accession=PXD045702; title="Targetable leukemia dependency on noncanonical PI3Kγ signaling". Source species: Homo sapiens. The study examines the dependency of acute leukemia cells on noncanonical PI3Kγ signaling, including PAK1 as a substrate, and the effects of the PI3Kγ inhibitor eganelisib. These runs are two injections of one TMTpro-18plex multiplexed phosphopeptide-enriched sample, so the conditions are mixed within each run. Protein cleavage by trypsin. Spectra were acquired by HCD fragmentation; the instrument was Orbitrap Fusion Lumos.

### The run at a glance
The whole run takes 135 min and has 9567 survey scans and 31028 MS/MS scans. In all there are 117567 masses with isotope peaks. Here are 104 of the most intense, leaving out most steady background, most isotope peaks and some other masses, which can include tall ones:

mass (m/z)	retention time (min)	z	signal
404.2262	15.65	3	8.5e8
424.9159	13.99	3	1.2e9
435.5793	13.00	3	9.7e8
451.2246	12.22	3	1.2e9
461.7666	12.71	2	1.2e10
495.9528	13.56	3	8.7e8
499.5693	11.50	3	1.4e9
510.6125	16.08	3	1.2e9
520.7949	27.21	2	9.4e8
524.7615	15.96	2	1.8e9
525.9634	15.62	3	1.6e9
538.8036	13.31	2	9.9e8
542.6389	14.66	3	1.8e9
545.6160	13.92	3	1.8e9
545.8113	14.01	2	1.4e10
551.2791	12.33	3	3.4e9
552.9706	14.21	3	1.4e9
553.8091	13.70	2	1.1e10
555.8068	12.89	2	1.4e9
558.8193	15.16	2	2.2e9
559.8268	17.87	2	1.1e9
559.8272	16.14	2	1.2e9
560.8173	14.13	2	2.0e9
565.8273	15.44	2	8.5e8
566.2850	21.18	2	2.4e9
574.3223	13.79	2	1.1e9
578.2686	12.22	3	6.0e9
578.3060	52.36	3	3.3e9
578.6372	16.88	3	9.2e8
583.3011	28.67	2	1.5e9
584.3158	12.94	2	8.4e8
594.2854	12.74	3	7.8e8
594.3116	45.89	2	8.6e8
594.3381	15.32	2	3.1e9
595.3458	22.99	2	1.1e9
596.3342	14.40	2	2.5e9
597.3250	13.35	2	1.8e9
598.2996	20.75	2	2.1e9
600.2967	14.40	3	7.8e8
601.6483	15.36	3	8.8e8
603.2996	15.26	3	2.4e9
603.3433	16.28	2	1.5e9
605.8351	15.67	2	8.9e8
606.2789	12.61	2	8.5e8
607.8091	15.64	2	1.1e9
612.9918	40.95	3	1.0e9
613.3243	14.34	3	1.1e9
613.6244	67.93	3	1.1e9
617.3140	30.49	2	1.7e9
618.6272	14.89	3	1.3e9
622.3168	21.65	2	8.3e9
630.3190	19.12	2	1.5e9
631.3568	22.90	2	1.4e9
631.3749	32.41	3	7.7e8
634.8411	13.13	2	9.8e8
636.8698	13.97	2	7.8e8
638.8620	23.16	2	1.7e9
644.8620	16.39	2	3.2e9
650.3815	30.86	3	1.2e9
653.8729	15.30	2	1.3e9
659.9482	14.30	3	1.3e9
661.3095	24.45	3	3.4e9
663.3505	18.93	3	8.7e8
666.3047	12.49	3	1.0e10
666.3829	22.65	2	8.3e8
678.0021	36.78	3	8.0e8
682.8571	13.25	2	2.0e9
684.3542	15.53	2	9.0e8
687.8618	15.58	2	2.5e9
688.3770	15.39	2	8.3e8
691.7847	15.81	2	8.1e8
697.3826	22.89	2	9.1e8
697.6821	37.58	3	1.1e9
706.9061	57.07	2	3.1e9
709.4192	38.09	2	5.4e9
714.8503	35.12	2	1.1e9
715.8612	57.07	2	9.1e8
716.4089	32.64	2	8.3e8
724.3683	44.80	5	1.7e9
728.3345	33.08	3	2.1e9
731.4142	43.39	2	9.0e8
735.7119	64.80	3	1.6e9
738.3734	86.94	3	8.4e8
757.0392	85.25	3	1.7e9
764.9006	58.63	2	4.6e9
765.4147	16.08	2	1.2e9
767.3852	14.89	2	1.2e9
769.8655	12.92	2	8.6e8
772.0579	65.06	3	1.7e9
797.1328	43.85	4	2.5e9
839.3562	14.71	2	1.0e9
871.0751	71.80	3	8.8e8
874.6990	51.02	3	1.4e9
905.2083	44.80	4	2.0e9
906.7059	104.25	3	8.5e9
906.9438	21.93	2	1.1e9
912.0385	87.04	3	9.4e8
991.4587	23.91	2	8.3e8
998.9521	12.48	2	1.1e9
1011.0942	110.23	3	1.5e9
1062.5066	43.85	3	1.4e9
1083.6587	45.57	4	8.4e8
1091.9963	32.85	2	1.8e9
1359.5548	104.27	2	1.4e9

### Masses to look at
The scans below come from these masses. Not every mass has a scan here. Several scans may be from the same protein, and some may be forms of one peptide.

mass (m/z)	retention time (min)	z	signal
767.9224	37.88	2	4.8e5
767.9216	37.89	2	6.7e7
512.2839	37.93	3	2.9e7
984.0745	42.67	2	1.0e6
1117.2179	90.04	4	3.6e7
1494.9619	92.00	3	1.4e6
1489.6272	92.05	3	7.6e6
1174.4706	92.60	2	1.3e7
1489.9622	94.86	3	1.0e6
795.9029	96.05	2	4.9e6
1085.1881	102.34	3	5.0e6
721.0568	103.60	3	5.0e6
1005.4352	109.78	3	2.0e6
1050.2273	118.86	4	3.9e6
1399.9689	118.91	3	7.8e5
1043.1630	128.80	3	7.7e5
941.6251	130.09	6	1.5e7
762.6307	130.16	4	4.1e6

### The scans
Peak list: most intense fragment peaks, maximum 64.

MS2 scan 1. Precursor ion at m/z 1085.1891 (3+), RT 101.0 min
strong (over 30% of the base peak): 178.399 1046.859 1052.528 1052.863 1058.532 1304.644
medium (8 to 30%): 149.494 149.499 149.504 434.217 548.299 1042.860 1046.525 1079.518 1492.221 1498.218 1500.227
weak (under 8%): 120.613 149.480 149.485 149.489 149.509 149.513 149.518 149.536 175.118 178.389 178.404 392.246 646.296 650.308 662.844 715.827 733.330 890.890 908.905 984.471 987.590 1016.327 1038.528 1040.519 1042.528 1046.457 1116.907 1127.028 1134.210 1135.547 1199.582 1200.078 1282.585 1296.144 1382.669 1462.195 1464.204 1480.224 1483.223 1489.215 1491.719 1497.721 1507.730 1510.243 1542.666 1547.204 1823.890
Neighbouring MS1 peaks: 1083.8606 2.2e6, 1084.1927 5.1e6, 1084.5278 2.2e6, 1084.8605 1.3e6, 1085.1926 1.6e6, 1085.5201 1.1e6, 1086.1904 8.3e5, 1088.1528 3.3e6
Call: (tmtpro)-SSS(ph)PLQLNLLQEEMPRPSESPDQMR
Assignment confidence: 95%
From: Period circadian protein homolog 3 (PER3, P56645)
Assigned peaks: 175.118 (y1) | 434.217 (y3) | 646.296 (y5) | 733.330 (y6) | 1046.457 (y9) | 650.308 (y11++) | 715.827 (y12++) | 908.905 (y15++) | 1135.547 (y19++) | 1199.582 (y20++) | 392.246 (b1) | 984.471 (b6) | 1823.890 (b13) | 1304.644 (b20++) | 1282.585 (y11-NH3) | 1542.666 (y13-NH3) | 1127.028 (y19-NH3++) | 1382.669 (y24-H3PO4++) | 548.299 (b3-H3PO4) | 1052.528 (p-H3PO4+++) | 1079.518 (p-NH3+++) | 1052.863 (p-H3PO4+++ isotope) | 1200.078 (y20++ isotope)

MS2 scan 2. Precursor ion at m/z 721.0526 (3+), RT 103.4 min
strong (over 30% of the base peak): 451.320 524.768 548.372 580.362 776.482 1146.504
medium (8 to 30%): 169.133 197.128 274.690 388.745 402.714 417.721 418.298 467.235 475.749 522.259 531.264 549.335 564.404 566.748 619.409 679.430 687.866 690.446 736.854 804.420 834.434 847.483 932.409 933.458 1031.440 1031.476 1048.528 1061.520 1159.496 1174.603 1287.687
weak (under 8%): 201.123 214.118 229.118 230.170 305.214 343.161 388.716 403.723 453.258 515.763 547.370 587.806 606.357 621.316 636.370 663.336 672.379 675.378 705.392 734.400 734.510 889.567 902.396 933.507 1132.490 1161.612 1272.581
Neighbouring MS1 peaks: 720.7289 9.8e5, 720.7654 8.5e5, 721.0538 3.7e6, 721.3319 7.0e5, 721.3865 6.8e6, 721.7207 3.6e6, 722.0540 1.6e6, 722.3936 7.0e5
Call: (tmtpro)-PFGS(ph)EEQLLPVEK(tmtpro)
Assignment confidence: 99%
From: U5 small nuclear ribonucleoprotein 200 kDa helicase (SNRNP200, O75643)
Assigned peaks: 451.320 (y1) | 580.362 (y2) | 679.430 (y3) | 776.482 (y4) | 388.745 (y4++) | 889.567 (y5) | 549.335 (b2) | 606.357 (b3) | 902.396 (b5) | 1031.440 (b6) | 1159.496 (b7) | 1272.581 (b8) | 675.378 (b4-H3PO4) | 804.420 (b5-H3PO4) | 933.458 (b6-H3PO4) | 1061.520 (b7-H3PO4) | 1174.603 (b8-H3PO4) | 1287.687 (b9-H3PO4) | 305.214 (cleaved tag)

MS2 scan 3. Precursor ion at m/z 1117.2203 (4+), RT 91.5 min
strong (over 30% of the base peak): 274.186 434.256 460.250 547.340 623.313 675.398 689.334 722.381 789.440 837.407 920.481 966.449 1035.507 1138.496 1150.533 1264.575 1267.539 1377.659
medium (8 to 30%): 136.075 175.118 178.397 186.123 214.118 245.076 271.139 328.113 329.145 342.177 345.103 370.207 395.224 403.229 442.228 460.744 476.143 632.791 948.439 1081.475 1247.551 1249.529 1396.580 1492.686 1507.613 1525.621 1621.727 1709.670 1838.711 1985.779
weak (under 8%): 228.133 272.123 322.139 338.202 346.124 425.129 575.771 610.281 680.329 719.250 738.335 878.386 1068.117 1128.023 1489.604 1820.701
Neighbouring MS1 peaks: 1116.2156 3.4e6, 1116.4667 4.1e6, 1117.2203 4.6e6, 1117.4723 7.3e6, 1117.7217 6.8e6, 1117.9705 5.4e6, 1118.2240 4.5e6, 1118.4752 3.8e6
Call: (tmtpro)-EIQNMDDNIDETYGVNVQFES(ph)DEEEGDEDVYGEVR
Assignment confidence: 95%
From: U5 small nuclear ribonucleoprotein 200 kDa helicase (SNRNP200, O75643)
Assigned peaks: 175.118 (y1) | 274.186 (y2) | 403.229 (y3) | 460.250 (y4) | 623.313 (y5) | 722.381 (y6) | 837.407 (y7) | 966.449 (y8) | 1081.475 (y9) | 1138.496 (y10) | 1267.539 (y11) | 1396.580 (y12) | 1525.621 (y13) | 434.256 (b1) | 547.340 (b2) | 675.398 (b3) | 789.440 (b4) | 920.481 (b5) | 1035.507 (b6) | 1150.533 (b7) | 1264.575 (b8) | 1377.659 (b9) | 1492.686 (b10) | 1621.727 (b11) | 948.439 (y8-H2O) | 1249.529 (y11-H2O) | 1507.613 (y13-H2O) | 1709.670 (y15-H3PO4) | 1838.711 (y16-H3PO4) | 1985.779 (y17-H3PO4) | 1247.551 (b8-NH3) | 186.123 (internal VN-CO) | 214.118 (internal VN) | 228.133 (internal NI) | 245.076 (internal DE) | 271.139 (internal GVN) | 322.139 (internal TYG) | 328.113 (internal DET-H2O) | 342.177 (internal NVQ) | 345.103 (internal DDN) | 346.124 (internal DET) | 370.207 (internal GVNV) | 476.143 (internal NMDD) | 136.075 (imm Y)

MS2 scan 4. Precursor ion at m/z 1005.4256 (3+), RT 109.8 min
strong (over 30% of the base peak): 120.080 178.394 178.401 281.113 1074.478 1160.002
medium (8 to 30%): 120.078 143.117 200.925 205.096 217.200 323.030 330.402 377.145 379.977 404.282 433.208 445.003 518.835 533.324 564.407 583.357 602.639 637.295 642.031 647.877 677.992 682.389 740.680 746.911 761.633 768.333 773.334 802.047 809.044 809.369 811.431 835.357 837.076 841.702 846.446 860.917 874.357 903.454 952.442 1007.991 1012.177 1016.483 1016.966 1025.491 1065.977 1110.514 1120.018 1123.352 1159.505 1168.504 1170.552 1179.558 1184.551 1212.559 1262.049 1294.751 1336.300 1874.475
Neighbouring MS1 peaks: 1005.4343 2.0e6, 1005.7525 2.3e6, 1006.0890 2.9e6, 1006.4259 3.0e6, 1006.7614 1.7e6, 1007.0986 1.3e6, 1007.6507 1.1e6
Call: unknown

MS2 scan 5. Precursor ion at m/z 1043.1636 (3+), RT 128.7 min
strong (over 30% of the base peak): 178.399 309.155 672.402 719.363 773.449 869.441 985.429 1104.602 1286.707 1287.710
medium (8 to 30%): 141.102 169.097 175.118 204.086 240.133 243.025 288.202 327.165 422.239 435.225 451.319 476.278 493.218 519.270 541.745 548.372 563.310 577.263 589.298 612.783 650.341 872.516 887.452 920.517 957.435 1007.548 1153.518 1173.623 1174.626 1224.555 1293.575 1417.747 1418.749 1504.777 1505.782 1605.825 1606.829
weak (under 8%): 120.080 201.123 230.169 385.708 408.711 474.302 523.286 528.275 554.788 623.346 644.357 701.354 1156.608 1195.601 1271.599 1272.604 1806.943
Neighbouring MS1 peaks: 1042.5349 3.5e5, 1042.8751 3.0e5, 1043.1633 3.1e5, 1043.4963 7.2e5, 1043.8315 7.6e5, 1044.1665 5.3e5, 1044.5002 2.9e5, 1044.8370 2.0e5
Call: (tmtpro)-GNSSS(ph)PAPAASITSMLS(ph)PSFTPTSVIR
Assignment confidence: 98%
From: Eukaryotic translation initiation factor 4E transporter (EIF4ENIF1, Q9NRA8)
Assigned peaks: 175.118 (y1) | 288.202 (y2) | 474.302 (y4) | 672.402 (y6) | 773.449 (y7) | 920.517 (y8) | 1007.548 (y9) | 1104.602 (y10) | 1271.599 (y11) | 476.278 (b2) | 563.310 (b3) | 650.341 (b4) | 985.429 (b7) | 1153.518 (b9) | 1224.555 (b10) | 1173.623 (y11-H3PO4) | 1286.707 (y12-H3PO4) | 1417.747 (y13-H3PO4) | 1504.777 (y14-H3PO4) | 1605.825 (y15-H3PO4) | 719.363 (b5-H3PO4) | 887.452 (b7-H3PO4) | 1293.575 (b11-H2O) | 957.435 (a7) | 141.102 (internal PA-CO) | 169.097 (internal PA) | 201.123 (internal SI) | 240.133 (internal APA) | 327.165 (internal PAAS) | 120.080 (imm F) | 1174.626 (y11-H3PO4 isotope) | 1272.604 (y11 isotope) | 1287.710 (y12-H3PO4 isotope) | 1418.749 (y13-H3PO4 isotope) | 1505.782 (y14-H3PO4 isotope)

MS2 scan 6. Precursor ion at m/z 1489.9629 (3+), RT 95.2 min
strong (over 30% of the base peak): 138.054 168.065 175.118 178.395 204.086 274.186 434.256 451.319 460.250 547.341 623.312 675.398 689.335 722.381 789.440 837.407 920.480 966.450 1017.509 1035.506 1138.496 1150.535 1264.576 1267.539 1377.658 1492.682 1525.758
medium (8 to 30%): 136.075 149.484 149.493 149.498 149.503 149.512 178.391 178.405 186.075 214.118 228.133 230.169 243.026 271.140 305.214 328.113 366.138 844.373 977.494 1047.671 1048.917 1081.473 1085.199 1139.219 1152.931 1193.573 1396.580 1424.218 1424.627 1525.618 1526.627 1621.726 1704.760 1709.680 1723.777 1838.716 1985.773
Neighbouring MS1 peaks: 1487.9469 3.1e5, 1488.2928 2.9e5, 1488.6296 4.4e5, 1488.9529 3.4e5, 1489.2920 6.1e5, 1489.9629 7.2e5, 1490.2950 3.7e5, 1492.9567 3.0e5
Call: (tmtpro)-EIQNMDDNIDETYGVNVQFES(ph)DEEEGDEDVYGEVR picked at isotope +2
Assignment confidence: 98%
From: U5 small nuclear ribonucleoprotein 200 kDa helicase (SNRNP200, O75643)
Assigned peaks: 175.118 (y1) | 274.186 (y2) | 460.250 (y4) | 623.312 (y5) | 722.381 (y6) | 837.407 (y7) | 966.450 (y8) | 1081.473 (y9) | 1138.496 (y10) | 1267.539 (y11) | 1396.580 (y12) | 1525.618 (y13) | 434.256 (b1) | 547.341 (b2) | 675.398 (b3) | 789.440 (b4) | 920.480 (b5) | 1035.506 (b6) | 1150.535 (b7) | 1264.576 (b8) | 1377.658 (b9) | 1492.682 (b10) | 1621.726 (b11) | 1709.680 (y15-H3PO4) | 1838.716 (y16-H3PO4) | 1985.773 (y17-H3PO4) | 1704.760 (b12-H2O) | 214.118 (internal VN) | 228.133 (internal NI) | 271.140 (internal GVN) | 136.075 (imm Y) | 305.214 (cleaved tag) | 1526.627 (y13 isotope)

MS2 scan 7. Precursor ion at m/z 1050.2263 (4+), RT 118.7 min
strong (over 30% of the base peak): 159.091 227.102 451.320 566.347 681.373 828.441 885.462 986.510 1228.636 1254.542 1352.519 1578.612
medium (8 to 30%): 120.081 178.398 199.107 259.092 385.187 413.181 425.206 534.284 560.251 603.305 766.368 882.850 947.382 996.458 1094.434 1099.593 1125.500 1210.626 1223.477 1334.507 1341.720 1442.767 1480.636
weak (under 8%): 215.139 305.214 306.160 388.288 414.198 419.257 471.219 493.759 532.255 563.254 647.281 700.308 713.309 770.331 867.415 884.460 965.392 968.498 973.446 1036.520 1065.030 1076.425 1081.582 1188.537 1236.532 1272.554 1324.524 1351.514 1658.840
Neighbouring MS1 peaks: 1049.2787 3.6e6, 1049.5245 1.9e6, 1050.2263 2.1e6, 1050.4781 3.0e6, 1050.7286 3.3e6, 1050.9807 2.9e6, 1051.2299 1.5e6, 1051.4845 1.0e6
Call: (tmtpro)-NDS(ph)YTEEEPEWFSAGPTSQSETIELTGFDDK(tmtpro)
Assignment confidence: 99%
From: Eukaryotic translation initiation factor 4E transporter (EIF4ENIF1, Q9NRA8)
Assigned peaks: 451.320 (y1) | 566.347 (y2) | 681.373 (y3) | 828.441 (y4) | 885.462 (y5) | 986.510 (y6) | 493.759 (y6++) | 1099.593 (y7) | 1228.636 (y8) | 1341.720 (y9) | 1442.767 (y10) | 1658.840 (y12) | 1036.520 (y16++) | 1065.030 (y17++) | 419.257 (b1) | 534.284 (b2) | 965.392 (b5) | 1094.434 (b6) | 1223.477 (b7) | 1352.519 (b8) | 1578.612 (b10) | 968.498 (y6-H2O) | 1081.582 (y7-H2O) | 1210.626 (y8-H2O) | 603.305 (b3-H3PO4) | 766.368 (b4-H3PO4) | 867.415 (b5-H3PO4) | 947.382 (b5-H2O) | 996.458 (b6-H3PO4) | 1076.425 (b6-H2O) | 1125.500 (b7-H3PO4) | 1254.542 (b8-H3PO4) | 1334.507 (b8-H2O) | 1480.636 (b10-H3PO4) | 1324.524 (a8) | 199.107 (internal PT) | 215.139 (internal TI) | 227.102 (internal EP) | 259.092 (internal EE) | 413.181 (internal PEW) | 414.198 (internal PTSQ) | 560.251 (internal PEWF) | 647.281 (internal PEWFS) | 120.081 (imm F) | 159.091 (imm W) | 305.214 (cleaved tag)

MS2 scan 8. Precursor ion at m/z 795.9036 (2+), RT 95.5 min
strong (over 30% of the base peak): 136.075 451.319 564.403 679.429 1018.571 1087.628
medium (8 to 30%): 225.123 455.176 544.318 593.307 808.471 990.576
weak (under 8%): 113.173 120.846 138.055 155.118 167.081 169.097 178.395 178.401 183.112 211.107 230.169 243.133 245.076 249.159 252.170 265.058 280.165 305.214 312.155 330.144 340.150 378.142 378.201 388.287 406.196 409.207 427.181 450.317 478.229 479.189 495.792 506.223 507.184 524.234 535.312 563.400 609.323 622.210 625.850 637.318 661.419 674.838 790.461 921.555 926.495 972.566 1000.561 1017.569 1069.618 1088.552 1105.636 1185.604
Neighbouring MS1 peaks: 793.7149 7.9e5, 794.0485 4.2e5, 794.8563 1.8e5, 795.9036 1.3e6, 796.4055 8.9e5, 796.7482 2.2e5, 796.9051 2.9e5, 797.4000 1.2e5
Call: (ac)-SLYPS(ph)LEDLK(tmtpro)
Assignment confidence: 99%
From: Syntenin-1 (SDCBP, O00560) (or a close relative)
Assigned peaks: 451.319 (y1) | 564.403 (y2) | 679.429 (y3) | 808.471 (y4) | 921.555 (y5) | 1088.552 (y6) | 1185.604 (y7) | 593.307 (y7++) | 674.838 (y8++) | 243.133 (b2) | 406.196 (b3) | 661.419 (y3-H2O) | 790.461 (y4-H2O) | 990.576 (y6-H3PO4) | 495.792 (y6-H3PO4++) | 1087.628 (y7-H3PO4) | 544.318 (y7-H3PO4++) | 625.850 (y8-H3PO4++) | 225.123 (b2-H2O) | 378.201 (a3) | 245.076 (internal ED) | 265.058 (internal PS(ph)) | 378.142 (internal PS(ph)L) | 507.184 (internal PS(ph)LE) | 622.210 (internal PS(ph)LED) | 136.075 (imm Y) | 305.214 (cleaved tag)

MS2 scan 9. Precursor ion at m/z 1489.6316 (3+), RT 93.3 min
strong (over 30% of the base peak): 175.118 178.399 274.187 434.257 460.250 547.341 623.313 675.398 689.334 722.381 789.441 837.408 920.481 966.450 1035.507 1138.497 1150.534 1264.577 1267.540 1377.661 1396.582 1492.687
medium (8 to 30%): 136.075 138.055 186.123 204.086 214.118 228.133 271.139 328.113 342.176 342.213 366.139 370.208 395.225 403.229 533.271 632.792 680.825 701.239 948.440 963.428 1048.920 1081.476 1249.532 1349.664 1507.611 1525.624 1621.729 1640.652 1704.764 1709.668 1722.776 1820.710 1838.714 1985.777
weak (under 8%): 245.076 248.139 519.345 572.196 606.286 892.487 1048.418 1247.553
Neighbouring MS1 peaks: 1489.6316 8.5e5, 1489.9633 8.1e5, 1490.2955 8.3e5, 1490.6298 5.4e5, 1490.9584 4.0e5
Call: (tmtpro)-EIQNMDDNIDETYGVNVQFES(ph)DEEEGDEDVYGEVR picked at isotope +1
Assignment confidence: 95%
From: U5 small nuclear ribonucleoprotein 200 kDa helicase (SNRNP200, O75643)
Assigned peaks: 175.118 (y1) | 274.187 (y2) | 403.229 (y3) | 460.250 (y4) | 623.313 (y5) | 722.381 (y6) | 837.408 (y7) | 966.450 (y8) | 1081.476 (y9) | 1138.497 (y10) | 1267.540 (y11) | 1396.582 (y12) | 1525.624 (y13) | 1640.652 (y14) | 434.257 (b1) | 547.341 (b2) | 675.398 (b3) | 789.441 (b4) | 920.481 (b5) | 1035.507 (b6) | 1150.534 (b7) | 1264.577 (b8) | 1377.661 (b9) | 1492.687 (b10) | 1621.729 (b11) | 1722.776 (b12) | 606.286 (y5-NH3) | 948.440 (y8-H2O) | 1249.532 (y11-H2O) | 1507.611 (y13-H2O) | 1709.668 (y15-H3PO4) | 1838.714 (y16-H3PO4) | 1985.777 (y17-H3PO4) | 1247.553 (b8-NH3) | 1704.764 (b12-H2O) | 519.345 (a2) | 892.487 (a5) | 1349.664 (a9) | 186.123 (internal VN-CO) | 214.118 (internal VN) | 228.133 (internal NI) | 245.076 (internal DE) | 271.139 (internal GVN) | 342.176 (internal NVQ) | 370.208 (internal GVNV) | 136.075 (imm Y)

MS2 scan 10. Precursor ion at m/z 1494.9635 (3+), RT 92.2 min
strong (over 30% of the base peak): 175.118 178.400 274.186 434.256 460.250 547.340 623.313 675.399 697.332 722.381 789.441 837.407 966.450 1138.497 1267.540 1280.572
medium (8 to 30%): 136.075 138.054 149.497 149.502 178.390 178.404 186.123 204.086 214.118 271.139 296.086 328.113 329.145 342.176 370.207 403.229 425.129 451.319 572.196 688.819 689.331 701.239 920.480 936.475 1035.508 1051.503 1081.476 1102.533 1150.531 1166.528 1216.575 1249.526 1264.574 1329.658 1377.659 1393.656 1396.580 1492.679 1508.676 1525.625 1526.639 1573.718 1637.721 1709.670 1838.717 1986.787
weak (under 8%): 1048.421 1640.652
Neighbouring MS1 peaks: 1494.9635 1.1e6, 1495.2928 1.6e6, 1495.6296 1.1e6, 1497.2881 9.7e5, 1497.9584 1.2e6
Call: (tmtpro)-EIQNM(ox)DDNIDETYGVNVQFES(ph)DEEEGDEDVYGEVR picked at isotope +1
Assignment confidence: 85%
Alternative assignments: (tmtpro)-EIQNM(ox)DDNIDET(ph)YGVNVQFESDEEEGDEDVYGEVR picked at isotope +1 [10%]
Too few site-determining ions to place the modification firmly.
From: U5 small nuclear ribonucleoprotein 200 kDa helicase (SNRNP200, O75643)
Assigned peaks (top candidate): 175.118 (y1) | 274.186 (y2) | 403.229 (y3) | 460.250 (y4) | 623.313 (y5) | 722.381 (y6) | 837.407 (y7) | 966.450 (y8) | 1081.476 (y9) | 1138.497 (y10) | 1267.540 (y11) | 1396.580 (y12) | 1525.625 (y13) | 1640.652 (y14) | 434.256 (b1) | 547.340 (b2) | 675.399 (b3) | 789.441 (b4) | 936.475 (b5) | 1051.503 (b6) | 1166.528 (b7) | 1280.572 (b8) | 1393.656 (b9) | 1508.676 (b10) | 1637.721 (b11) | 1249.526 (y11-H2O) | 1709.670 (y15-H3PO4) | 1838.717 (y16-H3PO4) | 1102.533 (b7-CH4SO) | 1216.575 (b8-CH4SO) | 1329.658 (b9-CH4SO) | 1573.718 (b11-CH4SO) | 186.123 (internal VN-CO) | 214.118 (internal VN) | 271.139 (internal GVN) | 342.176 (internal NVQ) | 370.207 (internal GVNV) | 136.075 (imm Y) | 1526.639 (y13 isotope)

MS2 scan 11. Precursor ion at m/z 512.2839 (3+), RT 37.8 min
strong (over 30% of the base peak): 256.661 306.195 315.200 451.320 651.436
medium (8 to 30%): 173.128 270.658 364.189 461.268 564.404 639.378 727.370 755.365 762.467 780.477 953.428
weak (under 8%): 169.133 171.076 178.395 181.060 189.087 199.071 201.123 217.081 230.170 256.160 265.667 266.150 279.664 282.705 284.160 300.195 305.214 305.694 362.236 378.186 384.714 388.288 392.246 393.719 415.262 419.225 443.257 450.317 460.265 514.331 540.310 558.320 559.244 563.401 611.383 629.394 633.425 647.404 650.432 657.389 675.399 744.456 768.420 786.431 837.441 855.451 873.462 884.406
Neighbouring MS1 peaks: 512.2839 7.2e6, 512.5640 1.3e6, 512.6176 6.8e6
Call: (tmtpro)-SS(ph)PVESLK(tmtpro)
Assignment confidence: 98%
From: Eukaryotic translation initiation factor 4E transporter (EIF4ENIF1, Q9NRA8)
Assigned peaks: 451.320 (y1) | 564.404 (y2) | 282.705 (y2++) | 651.436 (y3) | 780.477 (y4) | 392.246 (b1) | 559.244 (b2) | 755.365 (b4) | 884.406 (b5) | 633.425 (y3-H2O) | 762.467 (y4-H2O) | 461.268 (b2-H3PO4) | 558.320 (b3-H3PO4) | 657.389 (b4-H3PO4) | 786.431 (b5-H3PO4) | 873.462 (b6-H3PO4) | 953.428 (b6-H2O) | 727.370 (a4) | 173.128 (internal SL-CO) | 189.087 (internal ES-CO) | 199.071 (internal ES-H2O) | 201.123 (internal SL) | 217.081 (internal ES) | 305.214 (cleaved tag)

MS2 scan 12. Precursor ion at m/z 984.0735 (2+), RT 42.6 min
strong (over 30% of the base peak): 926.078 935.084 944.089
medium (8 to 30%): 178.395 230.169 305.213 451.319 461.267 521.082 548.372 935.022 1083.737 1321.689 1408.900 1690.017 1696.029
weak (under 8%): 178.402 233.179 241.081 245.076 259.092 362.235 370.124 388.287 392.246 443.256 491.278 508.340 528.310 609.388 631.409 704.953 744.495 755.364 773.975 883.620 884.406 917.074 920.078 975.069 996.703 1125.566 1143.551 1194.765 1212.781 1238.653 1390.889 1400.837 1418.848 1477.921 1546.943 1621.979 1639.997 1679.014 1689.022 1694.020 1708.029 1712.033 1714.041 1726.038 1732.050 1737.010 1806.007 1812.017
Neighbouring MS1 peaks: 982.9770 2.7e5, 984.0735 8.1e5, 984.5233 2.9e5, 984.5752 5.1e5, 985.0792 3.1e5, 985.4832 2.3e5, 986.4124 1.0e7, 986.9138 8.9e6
Compared with scan 11, the neutral mass is about 432.30 Da heavier. The peaks in common include that scan's b1, b4, b5 and y1. Moved by the same mass: that scan's y2 to 996.703 (y3 here), y3 to 1083.737 (y4 here), y4 to 1212.781 (y5 here).
Call: (tmtpro)-SS(ph)PVESLK(tmtpro)K(tmtpro)
Assignment confidence: 99%
From: Eukaryotic translation initiation factor 4E transporter (EIF4ENIF1, Q9NRA8)
Assigned peaks: 451.319 (y1) | 883.620 (y2) | 996.703 (y3) | 1083.737 (y4) | 1212.781 (y5) | 1408.900 (y7) | 704.953 (y7++) | 392.246 (b1) | 755.364 (b4) | 884.406 (b5) | 1194.765 (y5-H2O) | 1390.889 (y7-H2O) | 1477.921 (y8-H3PO4) | 461.267 (b2-H3PO4) | 1418.848 (b8-H3PO4) | 935.084 (p-H3PO4++) | 975.069 (p-H2O++) | 305.213 (cleaved tag)

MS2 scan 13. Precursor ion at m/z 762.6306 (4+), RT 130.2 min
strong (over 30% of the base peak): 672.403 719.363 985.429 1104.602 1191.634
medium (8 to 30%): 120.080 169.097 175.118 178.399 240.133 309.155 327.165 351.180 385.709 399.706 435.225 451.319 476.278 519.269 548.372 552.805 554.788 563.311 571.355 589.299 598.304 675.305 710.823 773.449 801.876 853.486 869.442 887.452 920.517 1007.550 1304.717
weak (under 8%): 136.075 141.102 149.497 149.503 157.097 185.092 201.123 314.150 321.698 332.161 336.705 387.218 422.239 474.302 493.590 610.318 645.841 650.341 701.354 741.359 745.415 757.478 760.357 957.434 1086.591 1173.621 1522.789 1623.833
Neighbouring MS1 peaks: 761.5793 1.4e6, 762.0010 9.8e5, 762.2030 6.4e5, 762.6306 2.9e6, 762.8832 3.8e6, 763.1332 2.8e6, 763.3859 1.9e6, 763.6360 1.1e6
Compared with scan 5, the neutral mass is about 79.98 Da lighter. Shared peaks include scan 5's b7, y1, y4, y6, y7, y8, y9 and y10. Moved by the same mass: scan 5's y11 to 1191.634.
Call: (tmtpro)-GNSSS(ph)PAPAASITSMLSPSFTPTSVIR
Assignment confidence: 95%
From: Eukaryotic translation initiation factor 4E transporter (EIF4ENIF1, Q9NRA8)
Assigned peaks: 175.118 (y1) | 474.302 (y4) | 672.403 (y6) | 336.705 (y6++) | 773.449 (y7) | 920.517 (y8) | 1007.550 (y9) | 1104.602 (y10) | 552.805 (y10++) | 1191.634 (y11) | 1304.717 (y12) | 1522.789 (y14) | 1623.833 (y15) | 476.278 (b2) | 563.311 (b3) | 650.341 (b4) | 985.429 (b7) | 1086.591 (y10-H2O) | 1173.621 (y11-H2O) | 719.363 (b5-H3PO4) | 887.452 (b7-H3PO4) | 957.434 (a7) | 141.102 (internal PA-CO) | 157.097 (internal SP-CO) | 169.097 (internal PA) | 185.092 (internal SP) | 201.123 (internal SI) | 240.133 (internal APA) | 327.165 (internal PAAS) | 332.161 (internal SML) | 120.080 (imm F)

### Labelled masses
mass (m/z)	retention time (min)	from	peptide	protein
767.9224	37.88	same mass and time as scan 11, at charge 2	(tmtpro)-SS(ph)PVESLK(tmtpro)	EIF4ENIF1
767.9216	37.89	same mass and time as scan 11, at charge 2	(tmtpro)-SS(ph)PVESLK(tmtpro)	EIF4ENIF1
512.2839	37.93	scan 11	(tmtpro)-SS(ph)PVESLK(tmtpro)	EIF4ENIF1
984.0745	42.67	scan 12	(tmtpro)-SS(ph)PVESLK(tmtpro)K(tmtpro)	EIF4ENIF1
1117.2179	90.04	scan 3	(tmtpro)-EIQNMDDNIDETYGVNVQFES(ph)DEEEGDEDVYGEVR	SNRNP200
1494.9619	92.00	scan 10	(tmtpro)-EIQNM(ox)DDNIDETYGVNVQFES(ph)DEEEGDEDVYGEVR picked at isotope +1 (site uncertain)	SNRNP200
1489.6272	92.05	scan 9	(tmtpro)-EIQNMDDNIDETYGVNVQFES(ph)DEEEGDEDVYGEVR picked at isotope +1	SNRNP200
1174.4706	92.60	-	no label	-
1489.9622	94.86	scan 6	(tmtpro)-EIQNMDDNIDETYGVNVQFES(ph)DEEEGDEDVYGEVR picked at isotope +2	SNRNP200
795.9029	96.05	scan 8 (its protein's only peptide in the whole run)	(ac)-SLYPS(ph)LEDLK(tmtpro)	SDCBP (or a close relative) (rests on one peptide)
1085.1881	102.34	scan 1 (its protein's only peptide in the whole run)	(tmtpro)-SSS(ph)PLQLNLLQEEMPRPSESPDQMR	PER3 (rests on one peptide)
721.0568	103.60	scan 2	(tmtpro)-PFGS(ph)EEQLLPVEK(tmtpro)	SNRNP200
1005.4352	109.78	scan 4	no label	-
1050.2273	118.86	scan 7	(tmtpro)-NDS(ph)YTEEEPEWFSAGPTSQSETIELTGFDDK(tmtpro)	EIF4ENIF1
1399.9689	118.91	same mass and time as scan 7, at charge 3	(tmtpro)-NDS(ph)YTEEEPEWFSAGPTSQSETIELTGFDDK(tmtpro)	EIF4ENIF1
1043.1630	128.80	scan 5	(tmtpro)-GNSSS(ph)PAPAASITSMLS(ph)PSFTPTSVIR	EIF4ENIF1
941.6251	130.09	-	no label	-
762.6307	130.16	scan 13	(tmtpro)-GNSSS(ph)PAPAASITSMLSPSFTPTSVIR	EIF4ENIF1

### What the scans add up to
- Scans 2, 3, 6, 9 and 10: 2 peptides of U5 small nuclear ribonucleoprotein 200 kDa helicase (SNRNP200, O75643). These scans cover residues 187-221 and 454-466 of its 2136 residues.
- Scans 5, 7, 11, 12 and 13: 4 peptides of Eukaryotic translation initiation factor 4E transporter (EIF4ENIF1, Q9NRA8). These scans cover residues 77-85, 211-241 and 677-703 of its 985 residues.